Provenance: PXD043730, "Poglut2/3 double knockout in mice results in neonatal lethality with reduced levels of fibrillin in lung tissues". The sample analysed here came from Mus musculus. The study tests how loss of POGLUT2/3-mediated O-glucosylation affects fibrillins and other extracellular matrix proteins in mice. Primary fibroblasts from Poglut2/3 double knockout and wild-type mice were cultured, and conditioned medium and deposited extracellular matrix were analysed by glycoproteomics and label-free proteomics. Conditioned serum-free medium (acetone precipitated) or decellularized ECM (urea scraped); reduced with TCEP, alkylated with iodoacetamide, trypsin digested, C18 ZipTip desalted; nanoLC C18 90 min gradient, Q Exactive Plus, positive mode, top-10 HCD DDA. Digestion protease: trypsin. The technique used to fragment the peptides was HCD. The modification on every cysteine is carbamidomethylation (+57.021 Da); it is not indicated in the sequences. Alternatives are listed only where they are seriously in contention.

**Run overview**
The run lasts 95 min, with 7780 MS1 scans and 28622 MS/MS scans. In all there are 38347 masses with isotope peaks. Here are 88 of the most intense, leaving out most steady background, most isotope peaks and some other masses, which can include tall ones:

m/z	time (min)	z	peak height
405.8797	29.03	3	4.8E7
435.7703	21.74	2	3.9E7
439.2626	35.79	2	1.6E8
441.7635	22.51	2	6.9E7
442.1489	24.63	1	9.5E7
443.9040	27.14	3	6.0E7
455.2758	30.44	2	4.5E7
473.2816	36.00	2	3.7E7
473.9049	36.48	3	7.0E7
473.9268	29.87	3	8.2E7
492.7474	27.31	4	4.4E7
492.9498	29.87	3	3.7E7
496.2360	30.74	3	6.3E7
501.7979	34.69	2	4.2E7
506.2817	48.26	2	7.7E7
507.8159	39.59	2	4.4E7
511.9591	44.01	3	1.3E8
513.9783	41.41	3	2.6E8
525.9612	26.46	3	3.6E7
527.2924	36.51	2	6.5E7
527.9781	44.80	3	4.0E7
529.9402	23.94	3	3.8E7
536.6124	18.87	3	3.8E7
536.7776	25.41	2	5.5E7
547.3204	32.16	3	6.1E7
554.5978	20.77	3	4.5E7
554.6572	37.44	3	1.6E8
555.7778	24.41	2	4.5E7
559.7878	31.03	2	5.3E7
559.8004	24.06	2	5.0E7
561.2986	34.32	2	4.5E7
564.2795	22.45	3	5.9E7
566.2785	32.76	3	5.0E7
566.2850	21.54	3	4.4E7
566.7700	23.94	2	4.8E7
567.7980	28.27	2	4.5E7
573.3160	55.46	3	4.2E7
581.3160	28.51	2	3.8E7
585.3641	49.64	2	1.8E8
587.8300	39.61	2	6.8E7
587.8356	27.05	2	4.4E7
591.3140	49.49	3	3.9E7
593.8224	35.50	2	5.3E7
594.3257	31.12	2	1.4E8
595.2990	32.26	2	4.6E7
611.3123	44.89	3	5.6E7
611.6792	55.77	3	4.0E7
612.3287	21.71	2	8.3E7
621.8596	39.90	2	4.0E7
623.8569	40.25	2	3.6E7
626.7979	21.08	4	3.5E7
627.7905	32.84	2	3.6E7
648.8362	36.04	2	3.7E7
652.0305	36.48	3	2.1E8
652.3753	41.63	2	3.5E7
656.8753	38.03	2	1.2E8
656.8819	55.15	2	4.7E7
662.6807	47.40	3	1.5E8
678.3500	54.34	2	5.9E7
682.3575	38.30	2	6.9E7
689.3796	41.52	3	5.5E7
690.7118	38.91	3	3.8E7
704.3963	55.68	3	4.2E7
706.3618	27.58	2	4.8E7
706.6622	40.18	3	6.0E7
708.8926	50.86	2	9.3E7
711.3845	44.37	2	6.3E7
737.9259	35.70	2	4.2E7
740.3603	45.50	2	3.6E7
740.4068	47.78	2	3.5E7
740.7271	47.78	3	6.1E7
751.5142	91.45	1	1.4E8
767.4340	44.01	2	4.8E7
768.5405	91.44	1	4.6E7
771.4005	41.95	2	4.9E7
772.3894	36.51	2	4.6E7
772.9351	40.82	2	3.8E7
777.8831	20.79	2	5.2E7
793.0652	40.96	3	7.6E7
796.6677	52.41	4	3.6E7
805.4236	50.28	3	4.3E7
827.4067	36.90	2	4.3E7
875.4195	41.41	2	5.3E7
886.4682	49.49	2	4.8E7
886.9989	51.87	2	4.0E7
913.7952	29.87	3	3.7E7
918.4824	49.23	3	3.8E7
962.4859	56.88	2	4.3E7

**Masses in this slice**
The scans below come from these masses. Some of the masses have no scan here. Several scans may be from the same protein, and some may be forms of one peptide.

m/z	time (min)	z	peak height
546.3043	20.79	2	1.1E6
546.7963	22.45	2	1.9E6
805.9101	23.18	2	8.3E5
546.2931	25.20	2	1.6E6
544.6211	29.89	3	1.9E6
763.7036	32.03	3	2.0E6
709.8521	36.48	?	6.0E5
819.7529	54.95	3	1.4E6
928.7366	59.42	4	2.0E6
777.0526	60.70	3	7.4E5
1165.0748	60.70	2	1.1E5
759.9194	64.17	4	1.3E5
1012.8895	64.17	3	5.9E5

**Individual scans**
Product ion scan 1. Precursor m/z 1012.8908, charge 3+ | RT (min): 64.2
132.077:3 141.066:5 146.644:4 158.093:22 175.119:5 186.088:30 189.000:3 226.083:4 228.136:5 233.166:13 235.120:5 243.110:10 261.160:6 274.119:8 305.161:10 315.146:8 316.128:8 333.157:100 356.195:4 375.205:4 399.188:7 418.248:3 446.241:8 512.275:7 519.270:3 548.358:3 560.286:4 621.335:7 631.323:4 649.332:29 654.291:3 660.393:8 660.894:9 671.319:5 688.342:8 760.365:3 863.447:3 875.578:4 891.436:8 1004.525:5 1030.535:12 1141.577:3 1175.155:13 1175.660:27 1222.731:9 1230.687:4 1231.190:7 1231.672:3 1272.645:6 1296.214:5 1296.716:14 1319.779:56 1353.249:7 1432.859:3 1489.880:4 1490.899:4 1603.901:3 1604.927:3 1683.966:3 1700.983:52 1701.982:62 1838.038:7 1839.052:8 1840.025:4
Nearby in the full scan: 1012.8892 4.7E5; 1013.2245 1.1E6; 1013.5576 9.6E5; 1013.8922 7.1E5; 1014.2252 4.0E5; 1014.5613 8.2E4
Candidates:
#1 NAFINQPTAELHPNGLPPSYTIILLFR | near certain, 99%
Source protein: Collagen alpha-1(XII) chain (Col12a1, Q60847)
Peak labels: [(175.119, "y(1) +R"), (548.358, "y(4) +LLF"), (875.578, "y(7) +TII"), (1222.731, "y(10) +PSY"), (1319.779, "y(11) +P"), (660.393, "y(11)(2+)"), (1432.859, "y(12) +L"), (1489.880, "y(13) +G"), (1700.983, "y(15) +PN"), (1838.038, "y(16) +H"), (1175.155, "y(21)(2+)"), (1296.214, "y(23)(2+) +NQ"), (186.088, "b(2) +NA"), (333.157, "b(3) +F"), (446.241, "b(4) +I"), (560.286, "b(5) +N"), (688.342, "b(6) +Q"), (418.248, "y(3)-NH3"), (1683.966, "y(15)-NH3"), (315.146, "b(3)-H2O"), (316.128, "b(3)-NH3"), (671.319, "b(6)-NH3"), (158.093, "a(2)"), (305.161, "a(3)"), (228.136, "internal-IN"), (233.166, "internal-FI-CO"), (235.120, "internal-HP"), (243.110, "internal-NQ"), (261.160, "internal-FI"), (356.195, "internal-INQ"), (375.205, "internal-FIN"), (399.188, "internal-PTAE"), (512.275, "internal-PTAEL"), (649.332, "internal-PTAELH"), (660.894, "y(11)(2+) isotope"), (1175.660, "y(21)(2+) isotope"), (1296.716, "y(23)(2+) isotope"), (1701.982, "y(15) isotope"), (1839.052, "y(16) isotope")]

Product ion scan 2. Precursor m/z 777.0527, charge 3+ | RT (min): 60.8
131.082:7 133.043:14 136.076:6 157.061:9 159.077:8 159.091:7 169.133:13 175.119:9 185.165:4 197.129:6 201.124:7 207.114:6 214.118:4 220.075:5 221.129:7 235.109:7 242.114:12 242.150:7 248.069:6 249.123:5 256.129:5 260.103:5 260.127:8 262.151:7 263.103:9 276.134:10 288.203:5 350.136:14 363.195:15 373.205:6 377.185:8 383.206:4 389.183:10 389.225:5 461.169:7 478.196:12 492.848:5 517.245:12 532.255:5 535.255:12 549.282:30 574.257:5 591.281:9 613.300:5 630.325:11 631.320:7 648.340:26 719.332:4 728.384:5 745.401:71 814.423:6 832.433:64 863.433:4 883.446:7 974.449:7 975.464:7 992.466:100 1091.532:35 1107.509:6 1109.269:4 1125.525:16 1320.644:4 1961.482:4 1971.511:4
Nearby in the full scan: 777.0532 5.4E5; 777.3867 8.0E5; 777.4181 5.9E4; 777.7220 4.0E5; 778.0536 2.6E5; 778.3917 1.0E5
Candidates:
#1 SATFQIQSFDIVCSPVWTSR | near certain, 99%
Source protein: Collagen alpha-1(XII) chain (Col12a1, Q60847)
Peak labels: [(175.119, "y(1) +R"), (262.151, "y(2) +S"), (363.195, "y(3) +T"), (549.282, "y(4) +W"), (745.401, "y(6) +PV"), (373.205, "y(6)(2+)"), (832.433, "y(7) +S"), (992.466, "y(8) +C"), (1091.532, "y(9) +V"), (159.077, "b(2) +SA"), (260.127, "b(3) +T"), (535.255, "b(5) +FQ"), (648.340, "b(6) +I"), (863.433, "b(8) +QS"), (1125.525, "b(10) +FD"), (532.255, "y(4)-NH3"), (728.384, "y(6)-NH3"), (814.423, "y(7)-H2O"), (974.449, "y(8)-H2O"), (242.114, "b(3)-H2O"), (389.183, "b(4)-H2O"), (517.245, "b(5)-H2O"), (630.325, "b(6)-H2O"), (631.320, "b(6)-NH3"), (1107.509, "b(10)-H2O"), (1320.644, "b(12)-NH3"), (131.082, "a(2)"), (169.133, "internal-PV-CO"), (197.129, "internal-PV"), (207.114, "internal-SF-CO"), (220.075, "internal-CS-CO"), (221.129, "internal-TF-CO"), (235.109, "internal-SF"), (242.150, "internal-QI"), (248.069, "internal-CS"), (249.123, "internal-TF"), (263.103, "internal-FD"), (276.134, "internal-FQ"), (350.136, "internal-SFD"), (377.185, "internal-TFQ"), (478.196, "internal-QSFD"), (133.043, "C(cam) immonium"), (159.091, "W immonium")]

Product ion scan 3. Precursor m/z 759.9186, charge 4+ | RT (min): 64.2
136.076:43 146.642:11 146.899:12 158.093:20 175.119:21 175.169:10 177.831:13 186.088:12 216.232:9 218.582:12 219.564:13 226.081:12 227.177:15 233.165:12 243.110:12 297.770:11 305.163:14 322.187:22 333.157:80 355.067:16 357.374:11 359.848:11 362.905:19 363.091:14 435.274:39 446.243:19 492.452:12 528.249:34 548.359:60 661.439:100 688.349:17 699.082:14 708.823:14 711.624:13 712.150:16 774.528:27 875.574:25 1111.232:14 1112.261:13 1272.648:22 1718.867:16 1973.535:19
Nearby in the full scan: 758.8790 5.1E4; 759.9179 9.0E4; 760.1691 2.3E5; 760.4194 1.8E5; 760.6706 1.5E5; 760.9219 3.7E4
The same neutral mass as scan 1, in a different charge state and at about the same time. Recurring here: scan 1's b(2), b(3), b(4), b(6), y(1), y(4) and y(7).
Candidates:
#1 NAFINQPTAELHPNGLPPSYTIILLFR | very likely, 90%
Source protein: Collagen alpha-1(XII) chain (Col12a1, Q60847)
Peak labels: [(175.119, "y(1) +R"), (322.187, "y(2) +F"), (435.274, "y(3) +L"), (548.359, "y(4) +L"), (661.439, "y(5) +I"), (774.528, "y(6) +I"), (875.574, "y(7) +T"), (186.088, "b(2) +NA"), (333.157, "b(3) +F"), (446.243, "b(4) +I"), (688.349, "b(6) +NQ"), (158.093, "a(2)"), (305.163, "a(3)"), (227.177, "internal-II"), (243.110, "internal-NQ"), (136.076, "Y immonium")]

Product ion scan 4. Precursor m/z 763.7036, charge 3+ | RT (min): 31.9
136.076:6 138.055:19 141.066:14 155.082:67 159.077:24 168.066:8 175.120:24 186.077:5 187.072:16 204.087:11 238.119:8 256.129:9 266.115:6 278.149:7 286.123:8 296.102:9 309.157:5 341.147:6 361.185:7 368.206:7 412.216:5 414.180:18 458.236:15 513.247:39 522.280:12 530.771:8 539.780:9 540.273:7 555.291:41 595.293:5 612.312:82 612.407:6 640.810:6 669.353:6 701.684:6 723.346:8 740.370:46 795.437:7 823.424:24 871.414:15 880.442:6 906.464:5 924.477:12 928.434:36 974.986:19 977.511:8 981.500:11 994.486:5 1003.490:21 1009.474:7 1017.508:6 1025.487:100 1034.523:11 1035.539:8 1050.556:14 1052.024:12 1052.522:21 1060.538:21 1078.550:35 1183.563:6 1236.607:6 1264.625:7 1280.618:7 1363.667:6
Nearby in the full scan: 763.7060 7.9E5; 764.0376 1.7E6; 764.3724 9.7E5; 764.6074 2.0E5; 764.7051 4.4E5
Candidates:
#1 GEPGPGGRPGFPGTPGMQGPPGER | near certain, 99%
Source protein: Collagen alpha-1(XII) chain (Col12a1, Q60847)
Peak labels: [(175.120, "y(1) +R"), (361.185, "y(3) +GE"), (458.236, "y(4) +P"), (555.291, "y(5) +P"), (278.149, "y(5)(2+)"), (612.312, "y(6) +G"), (740.370, "y(7) +Q"), (871.414, "y(8) +M"), (928.434, "y(9) +G"), (1025.487, "y(10) +P"), (513.247, "y(10)(2+)"), (1183.563, "y(12) +GT"), (1280.618, "y(13) +P"), (640.810, "y(13)(2+)"), (974.986, "y(20)(2+)"), (1003.490, "y(21)(2+) +G"), (1052.024, "y(22)(2+) +P"), (701.684, "y(22)(3+)"), (187.072, "b(2) +GE"), (341.147, "b(4) +PG"), (723.346, "y(7)-NH3"), (994.486, "y(21)-H2O(2+)"), (266.115, "b(3)-H2O"), (159.077, "a(2)"), (256.129, "a(3)"), (155.082, "internal-PG"), (286.123, "internal-PGM"), (309.157, "internal-PGPG"), (368.206, "internal-PGGR"), (414.180, "internal-PGMQ"), (522.280, "internal-PGPGGR"), (1052.522, "y(22)(2+) isotope")]

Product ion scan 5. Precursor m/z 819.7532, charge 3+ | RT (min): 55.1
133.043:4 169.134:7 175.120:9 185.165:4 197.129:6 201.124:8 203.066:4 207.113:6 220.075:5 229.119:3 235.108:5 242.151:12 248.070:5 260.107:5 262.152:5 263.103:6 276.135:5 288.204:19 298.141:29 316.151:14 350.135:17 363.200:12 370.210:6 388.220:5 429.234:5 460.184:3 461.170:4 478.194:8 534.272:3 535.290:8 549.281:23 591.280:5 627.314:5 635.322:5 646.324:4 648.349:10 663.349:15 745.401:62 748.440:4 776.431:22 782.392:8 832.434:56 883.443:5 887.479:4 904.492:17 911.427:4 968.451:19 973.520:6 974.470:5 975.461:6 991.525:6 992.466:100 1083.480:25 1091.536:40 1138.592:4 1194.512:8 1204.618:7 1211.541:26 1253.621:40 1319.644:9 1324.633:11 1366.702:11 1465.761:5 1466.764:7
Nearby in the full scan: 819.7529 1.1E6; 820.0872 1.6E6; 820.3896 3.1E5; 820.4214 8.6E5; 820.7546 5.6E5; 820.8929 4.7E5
Compared with scan 2, this peptide measures about 128.10 Da heavier. Recurring here: that scan's y(1), y(2), y(3), y(4), y(6), y(7), y(8) and y(9). Shifted by that mass: scan 2's b(3) to 388.220 (b(4) here), b(5) to 663.349 (b(6) here), b(6) to 776.431 (b(7) here), b(8) to 991.525 (b(9) here), b(10) to 1253.621 (b(11) here).
Candidates:
#1 KSATFQIQSFDIVCSPVWTSR | near certain, 99%
Source protein: Collagen alpha-1(XII) chain (Col12a1, Q60847)
Peak labels: [(175.120, "y(1) +R"), (262.152, "y(2) +S"), (363.200, "y(3) +T"), (549.281, "y(4) +W"), (648.349, "y(5) +V"), (745.401, "y(6) +P"), (832.434, "y(7) +S"), (992.466, "y(8) +C"), (1091.536, "y(9) +V"), (1204.618, "y(10) +I"), (1319.644, "y(11) +D"), (388.220, "b(4)"), (535.290, "b(5) +F"), (663.349, "b(6) +Q"), (776.431, "b(7) +I"), (904.492, "b(8) +Q"), (991.525, "b(9) +S"), (1138.592, "b(10) +F"), (1253.621, "b(11) +D"), (627.314, "b(11)(2+)"), (1366.702, "b(12) +I"), (1465.761, "b(13) +V"), (370.210, "b(4)-H2O"), (646.324, "b(6)-NH3"), (973.520, "b(9)-H2O"), (748.440, "a(7)"), (169.134, "internal-PV-CO"), (197.129, "internal-PV"), (201.124, "internal-DI-CO"), (207.113, "internal-SF-CO"), (220.075, "internal-CS-CO"), (229.119, "internal-DI"), (235.108, "internal-SF"), (242.151, "internal-QI"), (248.070, "internal-CS"), (260.107, "internal-VC"), (263.103, "internal-FD"), (276.135, "internal-FQ"), (350.135, "internal-SFD"), (478.194, "internal-QSFD"), (133.043, "C(cam) immonium"), (1466.764, "b(13) isotope")]
Likely interfering peptide: DSLLQDGEFTMDLR/2 at m/z 820.39, with b(2) 203.066, y(2) 288.204, b(3) 316.151, b(4) 429.234, y(4) 534.272, y(5) 635.322, y(6) 782.392, y(7) 911.427, y(8) 968.451, y(9) 1083.480, y(10) 1211.541, y(11) 1324.633

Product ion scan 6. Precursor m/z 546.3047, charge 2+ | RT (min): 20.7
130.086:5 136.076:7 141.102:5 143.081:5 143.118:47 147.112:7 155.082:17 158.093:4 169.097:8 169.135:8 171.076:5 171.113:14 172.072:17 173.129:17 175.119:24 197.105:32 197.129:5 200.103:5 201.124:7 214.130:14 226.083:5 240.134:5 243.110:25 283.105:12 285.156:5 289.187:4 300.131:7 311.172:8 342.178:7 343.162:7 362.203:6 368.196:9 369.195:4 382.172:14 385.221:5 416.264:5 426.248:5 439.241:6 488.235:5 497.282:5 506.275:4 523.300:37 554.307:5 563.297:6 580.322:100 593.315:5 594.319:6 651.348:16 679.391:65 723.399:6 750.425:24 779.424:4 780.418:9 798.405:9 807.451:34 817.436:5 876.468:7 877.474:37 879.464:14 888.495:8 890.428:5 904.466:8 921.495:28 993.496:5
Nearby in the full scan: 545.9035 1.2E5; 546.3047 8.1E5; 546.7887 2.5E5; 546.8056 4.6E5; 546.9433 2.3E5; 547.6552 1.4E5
Candidates:
#1 GINGAVGPPGPR | near certain, 99%
Source protein: Collagen alpha-1(XII) chain (Col12a1, Q60847)
Peak labels: [(175.119, "y(1) +R"), (426.248, "y(4) +PGP"), (523.300, "y(5) +P"), (580.322, "y(6) +G"), (679.391, "y(7) +V"), (750.425, "y(8) +A"), (807.451, "y(9) +G"), (921.495, "y(10) +N"), (171.113, "b(2) +GI"), (285.156, "b(3) +N"), (342.178, "b(4) +G"), (158.093, "y(1)-NH3"), (506.275, "y(5)-NH3"), (563.297, "y(6)-NH3"), (904.466, "y(10)-NH3"), (143.118, "a(2)"), (155.082, "internal-GP"), (172.072, "internal-NG"), (243.110, "internal-NGA")]
Likely interfering peptide: VNEVSQFAAK/2 at m/z 546.79, with y(1) 147.112, y(3) 289.187, b(3) 343.162, y(6) 651.348, y(8) 879.464

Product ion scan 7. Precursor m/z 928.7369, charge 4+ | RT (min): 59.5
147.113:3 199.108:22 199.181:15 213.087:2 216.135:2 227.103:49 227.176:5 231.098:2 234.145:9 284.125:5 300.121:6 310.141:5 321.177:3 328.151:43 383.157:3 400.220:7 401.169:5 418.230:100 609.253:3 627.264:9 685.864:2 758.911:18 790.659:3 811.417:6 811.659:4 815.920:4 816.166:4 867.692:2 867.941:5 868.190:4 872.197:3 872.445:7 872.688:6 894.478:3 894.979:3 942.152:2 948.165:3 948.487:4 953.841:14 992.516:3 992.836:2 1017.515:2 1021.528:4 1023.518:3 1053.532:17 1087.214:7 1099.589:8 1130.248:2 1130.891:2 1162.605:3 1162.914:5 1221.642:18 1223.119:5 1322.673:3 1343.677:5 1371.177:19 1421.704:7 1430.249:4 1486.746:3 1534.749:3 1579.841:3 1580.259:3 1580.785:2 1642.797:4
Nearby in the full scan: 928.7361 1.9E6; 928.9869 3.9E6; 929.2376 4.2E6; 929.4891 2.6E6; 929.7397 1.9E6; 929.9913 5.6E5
Candidates:
#1 LLPETPSDPFAIWQITDRDYRPQVGVIADPSSK | very likely, 90%
Source protein: Collagen alpha-1(XII) chain (Col12a1, Q60847)
Peak labels: [(147.113, "y(1) +K"), (234.145, "y(2) +S"), (321.177, "y(3) +S"), (418.230, "y(4) +P"), (758.911, "y(14)(2+)"), (894.478, "y(16)(2+) +RD"), (1430.249, "y(25)(2+)"), (953.841, "y(25)(3+)"), (1053.532, "y(28)(3+) +PSD"), (1087.214, "y(29)(3+) +T"), (1130.248, "y(30)(3+) +E"), (872.197, "y(31)(4+) +P"), (227.176, "b(2) +LL"), (216.135, "y(2)-H2O"), (400.220, "y(4)-H2O"), (199.181, "a(2)"), (199.108, "internal-TP"), (213.087, "internal-DP"), (227.103, "internal-PE"), (231.098, "internal-ET"), (284.125, "internal-ADP"), (300.121, "internal-PSD"), (310.141, "internal-PET-H2O"), (328.151, "internal-PET"), (401.169, "internal-TPSD"), (627.264, "internal-PETPSD"), (872.445, "y(31)(4+) isotope"), (872.688, "y(31)(4+) 2nd isotope"), (894.979, "y(16)(2+) isotope")]

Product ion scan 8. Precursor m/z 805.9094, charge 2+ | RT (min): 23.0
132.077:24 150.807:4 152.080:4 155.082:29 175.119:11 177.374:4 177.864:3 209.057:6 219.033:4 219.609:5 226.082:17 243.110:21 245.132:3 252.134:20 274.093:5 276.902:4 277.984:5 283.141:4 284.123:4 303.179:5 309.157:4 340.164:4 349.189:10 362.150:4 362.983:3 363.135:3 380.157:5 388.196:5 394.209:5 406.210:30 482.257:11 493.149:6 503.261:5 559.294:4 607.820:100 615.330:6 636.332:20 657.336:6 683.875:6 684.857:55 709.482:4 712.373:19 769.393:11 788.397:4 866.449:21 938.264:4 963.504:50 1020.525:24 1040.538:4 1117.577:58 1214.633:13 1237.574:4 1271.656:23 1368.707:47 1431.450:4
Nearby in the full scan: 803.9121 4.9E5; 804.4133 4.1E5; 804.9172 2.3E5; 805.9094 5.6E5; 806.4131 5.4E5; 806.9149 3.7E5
Candidates:
#1 NQPGPPGPPGPPGSAGAR | near certain, 99%
Source protein: Collagen alpha-1(XII) chain (Col12a1, Q60847)
Peak labels: [(175.119, "y(1) +R"), (303.179, "y(3) +GA"), (615.330, "y(7)"), (712.373, "y(8) +P"), (769.393, "y(9) +G"), (866.449, "y(10) +P"), (963.504, "y(11) +P"), (482.257, "y(11)(2+)"), (1020.525, "y(12) +G"), (1117.577, "y(13) +P"), (559.294, "y(13)(2+)"), (1214.633, "y(14) +P"), (607.820, "y(14)(2+)"), (1271.656, "y(15) +G"), (636.332, "y(15)(2+)"), (1368.707, "y(16) +P"), (684.857, "y(16)(2+)"), (243.110, "b(2) +NQ"), (340.164, "b(3) +P"), (226.082, "b(2)-NH3"), (380.157, "b(4)-NH3"), (155.082, "internal-PG"), (252.134, "internal-PGP"), (283.141, "internal-QPG"), (309.157, "internal-GPPG"), (349.189, "internal-PGPP"), (406.210, "internal-PGPPG"), (503.261, "internal-PGPPGP")]

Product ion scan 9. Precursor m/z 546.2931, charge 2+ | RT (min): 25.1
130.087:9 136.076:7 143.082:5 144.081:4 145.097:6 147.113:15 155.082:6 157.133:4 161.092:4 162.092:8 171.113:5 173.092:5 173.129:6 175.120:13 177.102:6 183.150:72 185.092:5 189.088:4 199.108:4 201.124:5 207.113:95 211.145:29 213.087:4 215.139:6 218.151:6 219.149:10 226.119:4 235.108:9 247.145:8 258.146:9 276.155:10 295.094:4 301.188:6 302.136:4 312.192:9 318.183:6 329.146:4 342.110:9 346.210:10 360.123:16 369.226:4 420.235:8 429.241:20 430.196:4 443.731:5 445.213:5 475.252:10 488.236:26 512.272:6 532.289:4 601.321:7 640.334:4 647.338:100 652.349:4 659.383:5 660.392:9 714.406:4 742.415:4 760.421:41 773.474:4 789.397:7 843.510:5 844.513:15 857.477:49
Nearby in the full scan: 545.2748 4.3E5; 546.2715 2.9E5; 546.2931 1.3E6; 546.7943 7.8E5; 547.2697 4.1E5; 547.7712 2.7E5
Candidates:
#1 SFPLTAEQAK | near certain, 99%
Source protein: Cadherin-2 (Cdh2, P15116)
Peak labels: [(147.113, "y(1) +K"), (218.151, "y(2) +A"), (346.210, "y(3) +Q"), (475.252, "y(4) +E"), (647.338, "y(6) +TA"), (760.421, "y(7) +L"), (857.477, "y(8) +P"), (429.241, "y(8)(2+)"), (235.108, "b(2) +SF"), (130.087, "y(1)-NH3"), (201.124, "y(2)-NH3"), (742.415, "y(7)-H2O"), (420.235, "y(8)-H2O(2+)"), (207.113, "a(2)"), (145.097, "internal-TA-CO"), (155.082, "internal-TA-H2O"), (173.092, "internal-TA"), (183.150, "internal-PL-CO"), (211.145, "internal-PL"), (215.139, "internal-LT"), (302.136, "internal-TAE"), (312.192, "internal-PLT"), (329.146, "internal-AEQ"), (430.196, "internal-TAEQ"), (512.272, "internal-PLTAE"), (640.334, "internal-PLTAEQ")]

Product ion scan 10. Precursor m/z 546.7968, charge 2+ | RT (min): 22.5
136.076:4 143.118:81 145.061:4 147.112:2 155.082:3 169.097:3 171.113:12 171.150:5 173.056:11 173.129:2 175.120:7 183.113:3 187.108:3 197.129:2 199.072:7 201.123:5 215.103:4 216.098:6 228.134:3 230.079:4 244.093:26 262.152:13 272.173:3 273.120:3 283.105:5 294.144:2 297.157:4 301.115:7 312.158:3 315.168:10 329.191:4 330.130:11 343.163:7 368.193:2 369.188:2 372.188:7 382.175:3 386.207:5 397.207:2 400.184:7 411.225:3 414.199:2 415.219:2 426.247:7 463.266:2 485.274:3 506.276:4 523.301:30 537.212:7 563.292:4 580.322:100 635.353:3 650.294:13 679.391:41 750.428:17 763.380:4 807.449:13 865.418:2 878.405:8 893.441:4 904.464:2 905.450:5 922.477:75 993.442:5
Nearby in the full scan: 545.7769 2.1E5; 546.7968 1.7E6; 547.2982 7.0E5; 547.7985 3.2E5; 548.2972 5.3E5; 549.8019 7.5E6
Against scan 6, this peptide measures about 0.98 Da heavier. The peaks in common include that scan's b(2), y(1), y(4), y(5), y(6), y(7), y(8) and y(9). Shifted by that mass: scan 6's b(4) to 343.163, y(10) to 922.477.
Candidates:
#1 GIN[+0.9840]GAVGPPGPR | near certain, 99%
Source protein: Collagen alpha-1(XII) chain (Col12a1, Q60847)
Peak labels: [(175.120, "y(1) +R"), (272.173, "y(2) +P"), (329.191, "y(3) +G"), (426.247, "y(4) +P"), (523.301, "y(5) +P"), (580.322, "y(6) +G"), (679.391, "y(7) +V"), (750.428, "y(8) +A"), (807.449, "y(9) +G"), (922.477, "y(10) +N[+0.9840]"), (171.113, "b(2) +GI"), (343.163, "b(4) +N[+0.9840]G"), (414.199, "b(5) +A"), (506.276, "y(5)-NH3"), (563.292, "y(6)-NH3"), (905.450, "y(10)-NH3"), (143.118, "a(2)"), (315.168, "a(4)"), (386.207, "a(5)"), (145.061, "internal-N[+0.9840]G-CO"), (155.082, "internal-GP"), (173.056, "internal-N[+0.9840]G"), (228.134, "internal-GAV"), (244.093, "internal-N[+0.9840]GA")]

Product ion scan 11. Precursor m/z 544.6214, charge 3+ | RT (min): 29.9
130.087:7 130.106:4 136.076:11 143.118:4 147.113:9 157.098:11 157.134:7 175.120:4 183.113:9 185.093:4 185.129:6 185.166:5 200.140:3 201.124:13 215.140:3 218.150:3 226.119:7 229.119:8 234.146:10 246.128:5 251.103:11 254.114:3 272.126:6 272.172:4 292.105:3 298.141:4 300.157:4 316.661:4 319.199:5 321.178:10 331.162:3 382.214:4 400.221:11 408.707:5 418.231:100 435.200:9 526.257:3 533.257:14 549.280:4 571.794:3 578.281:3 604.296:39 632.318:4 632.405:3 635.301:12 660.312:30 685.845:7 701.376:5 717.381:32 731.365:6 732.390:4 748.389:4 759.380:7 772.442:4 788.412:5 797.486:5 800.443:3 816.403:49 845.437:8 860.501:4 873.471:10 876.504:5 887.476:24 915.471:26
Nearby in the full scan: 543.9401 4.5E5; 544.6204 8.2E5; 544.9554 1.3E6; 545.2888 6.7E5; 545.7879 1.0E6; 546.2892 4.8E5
Relative to scan 7, this peptide measures about 2080.08 Da lighter. The peaks in common include that scan's y(1), y(2), y(3) and y(4).
Candidates:
#1 DYRPQVGVIADPSSK | near certain, 99%
Source protein: Collagen alpha-1(XII) chain (Col12a1, Q60847)
Peak labels: [(147.113, "y(1) +K"), (234.146, "y(2) +S"), (321.178, "y(3) +S"), (418.231, "y(4) +P"), (533.257, "y(5) +D"), (604.296, "y(6) +A"), (717.381, "y(7) +I"), (873.471, "y(9) +GV"), (435.200, "b(3) +DYR"), (660.312, "b(5) +PQ"), (759.380, "b(6) +V"), (816.403, "b(7) +G"), (408.707, "b(7)(2+)"), (915.471, "b(8) +V"), (130.087, "y(1)-NH3"), (400.221, "y(4)-H2O"), (251.103, "a(2)"), (632.318, "a(5)"), (788.412, "a(7)"), (887.476, "a(8)"), (157.098, "internal-VG"), (157.134, "internal-IA-CO"), (185.093, "internal-PS"), (185.129, "internal-IA"), (226.119, "internal-PQ"), (254.114, "internal-PSS-H2O"), (272.126, "internal-PSS"), (300.157, "internal-IAD"), (136.076, "Y immonium")]

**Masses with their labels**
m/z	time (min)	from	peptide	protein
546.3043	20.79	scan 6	GINGAVGPPGPR	Col12a1
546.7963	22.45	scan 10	GIN[+0.9840]GAVGPPGPR	Col12a1
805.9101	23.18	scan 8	NQPGPPGPPGPPGSAGAR	Col12a1
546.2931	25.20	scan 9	SFPLTAEQAK	Cdh2
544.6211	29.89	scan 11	DYRPQVGVIADPSSK	Col12a1
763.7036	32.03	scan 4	GEPGPGGRPGFPGTPGMQGPPGER	Col12a1
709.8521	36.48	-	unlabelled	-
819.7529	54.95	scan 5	KSATFQIQSFDIVCSPVWTSR	Col12a1
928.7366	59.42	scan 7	LLPETPSDPFAIWQITDRDYRPQVGVIADPSSK	Col12a1
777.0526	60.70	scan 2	SATFQIQSFDIVCSPVWTSR	Col12a1
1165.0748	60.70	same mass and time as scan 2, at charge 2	SATFQIQSFDIVCSPVWTSR	Col12a1
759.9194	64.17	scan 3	NAFINQPTAELHPNGLPPSYTIILLFR	Col12a1
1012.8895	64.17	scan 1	NAFINQPTAELHPNGLPPSYTIILLFR	Col12a1

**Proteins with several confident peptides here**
- Scans 1, 2, 3, 4, 5, 6, 7, 8, 10 and 11: 8 peptides of Collagen alpha-1(XII) chain (Col12a1, Q60847). These scans cover residues 2560-2619, 2699-2719, 2770-2781 and 2941-2982 of its 3120 residues.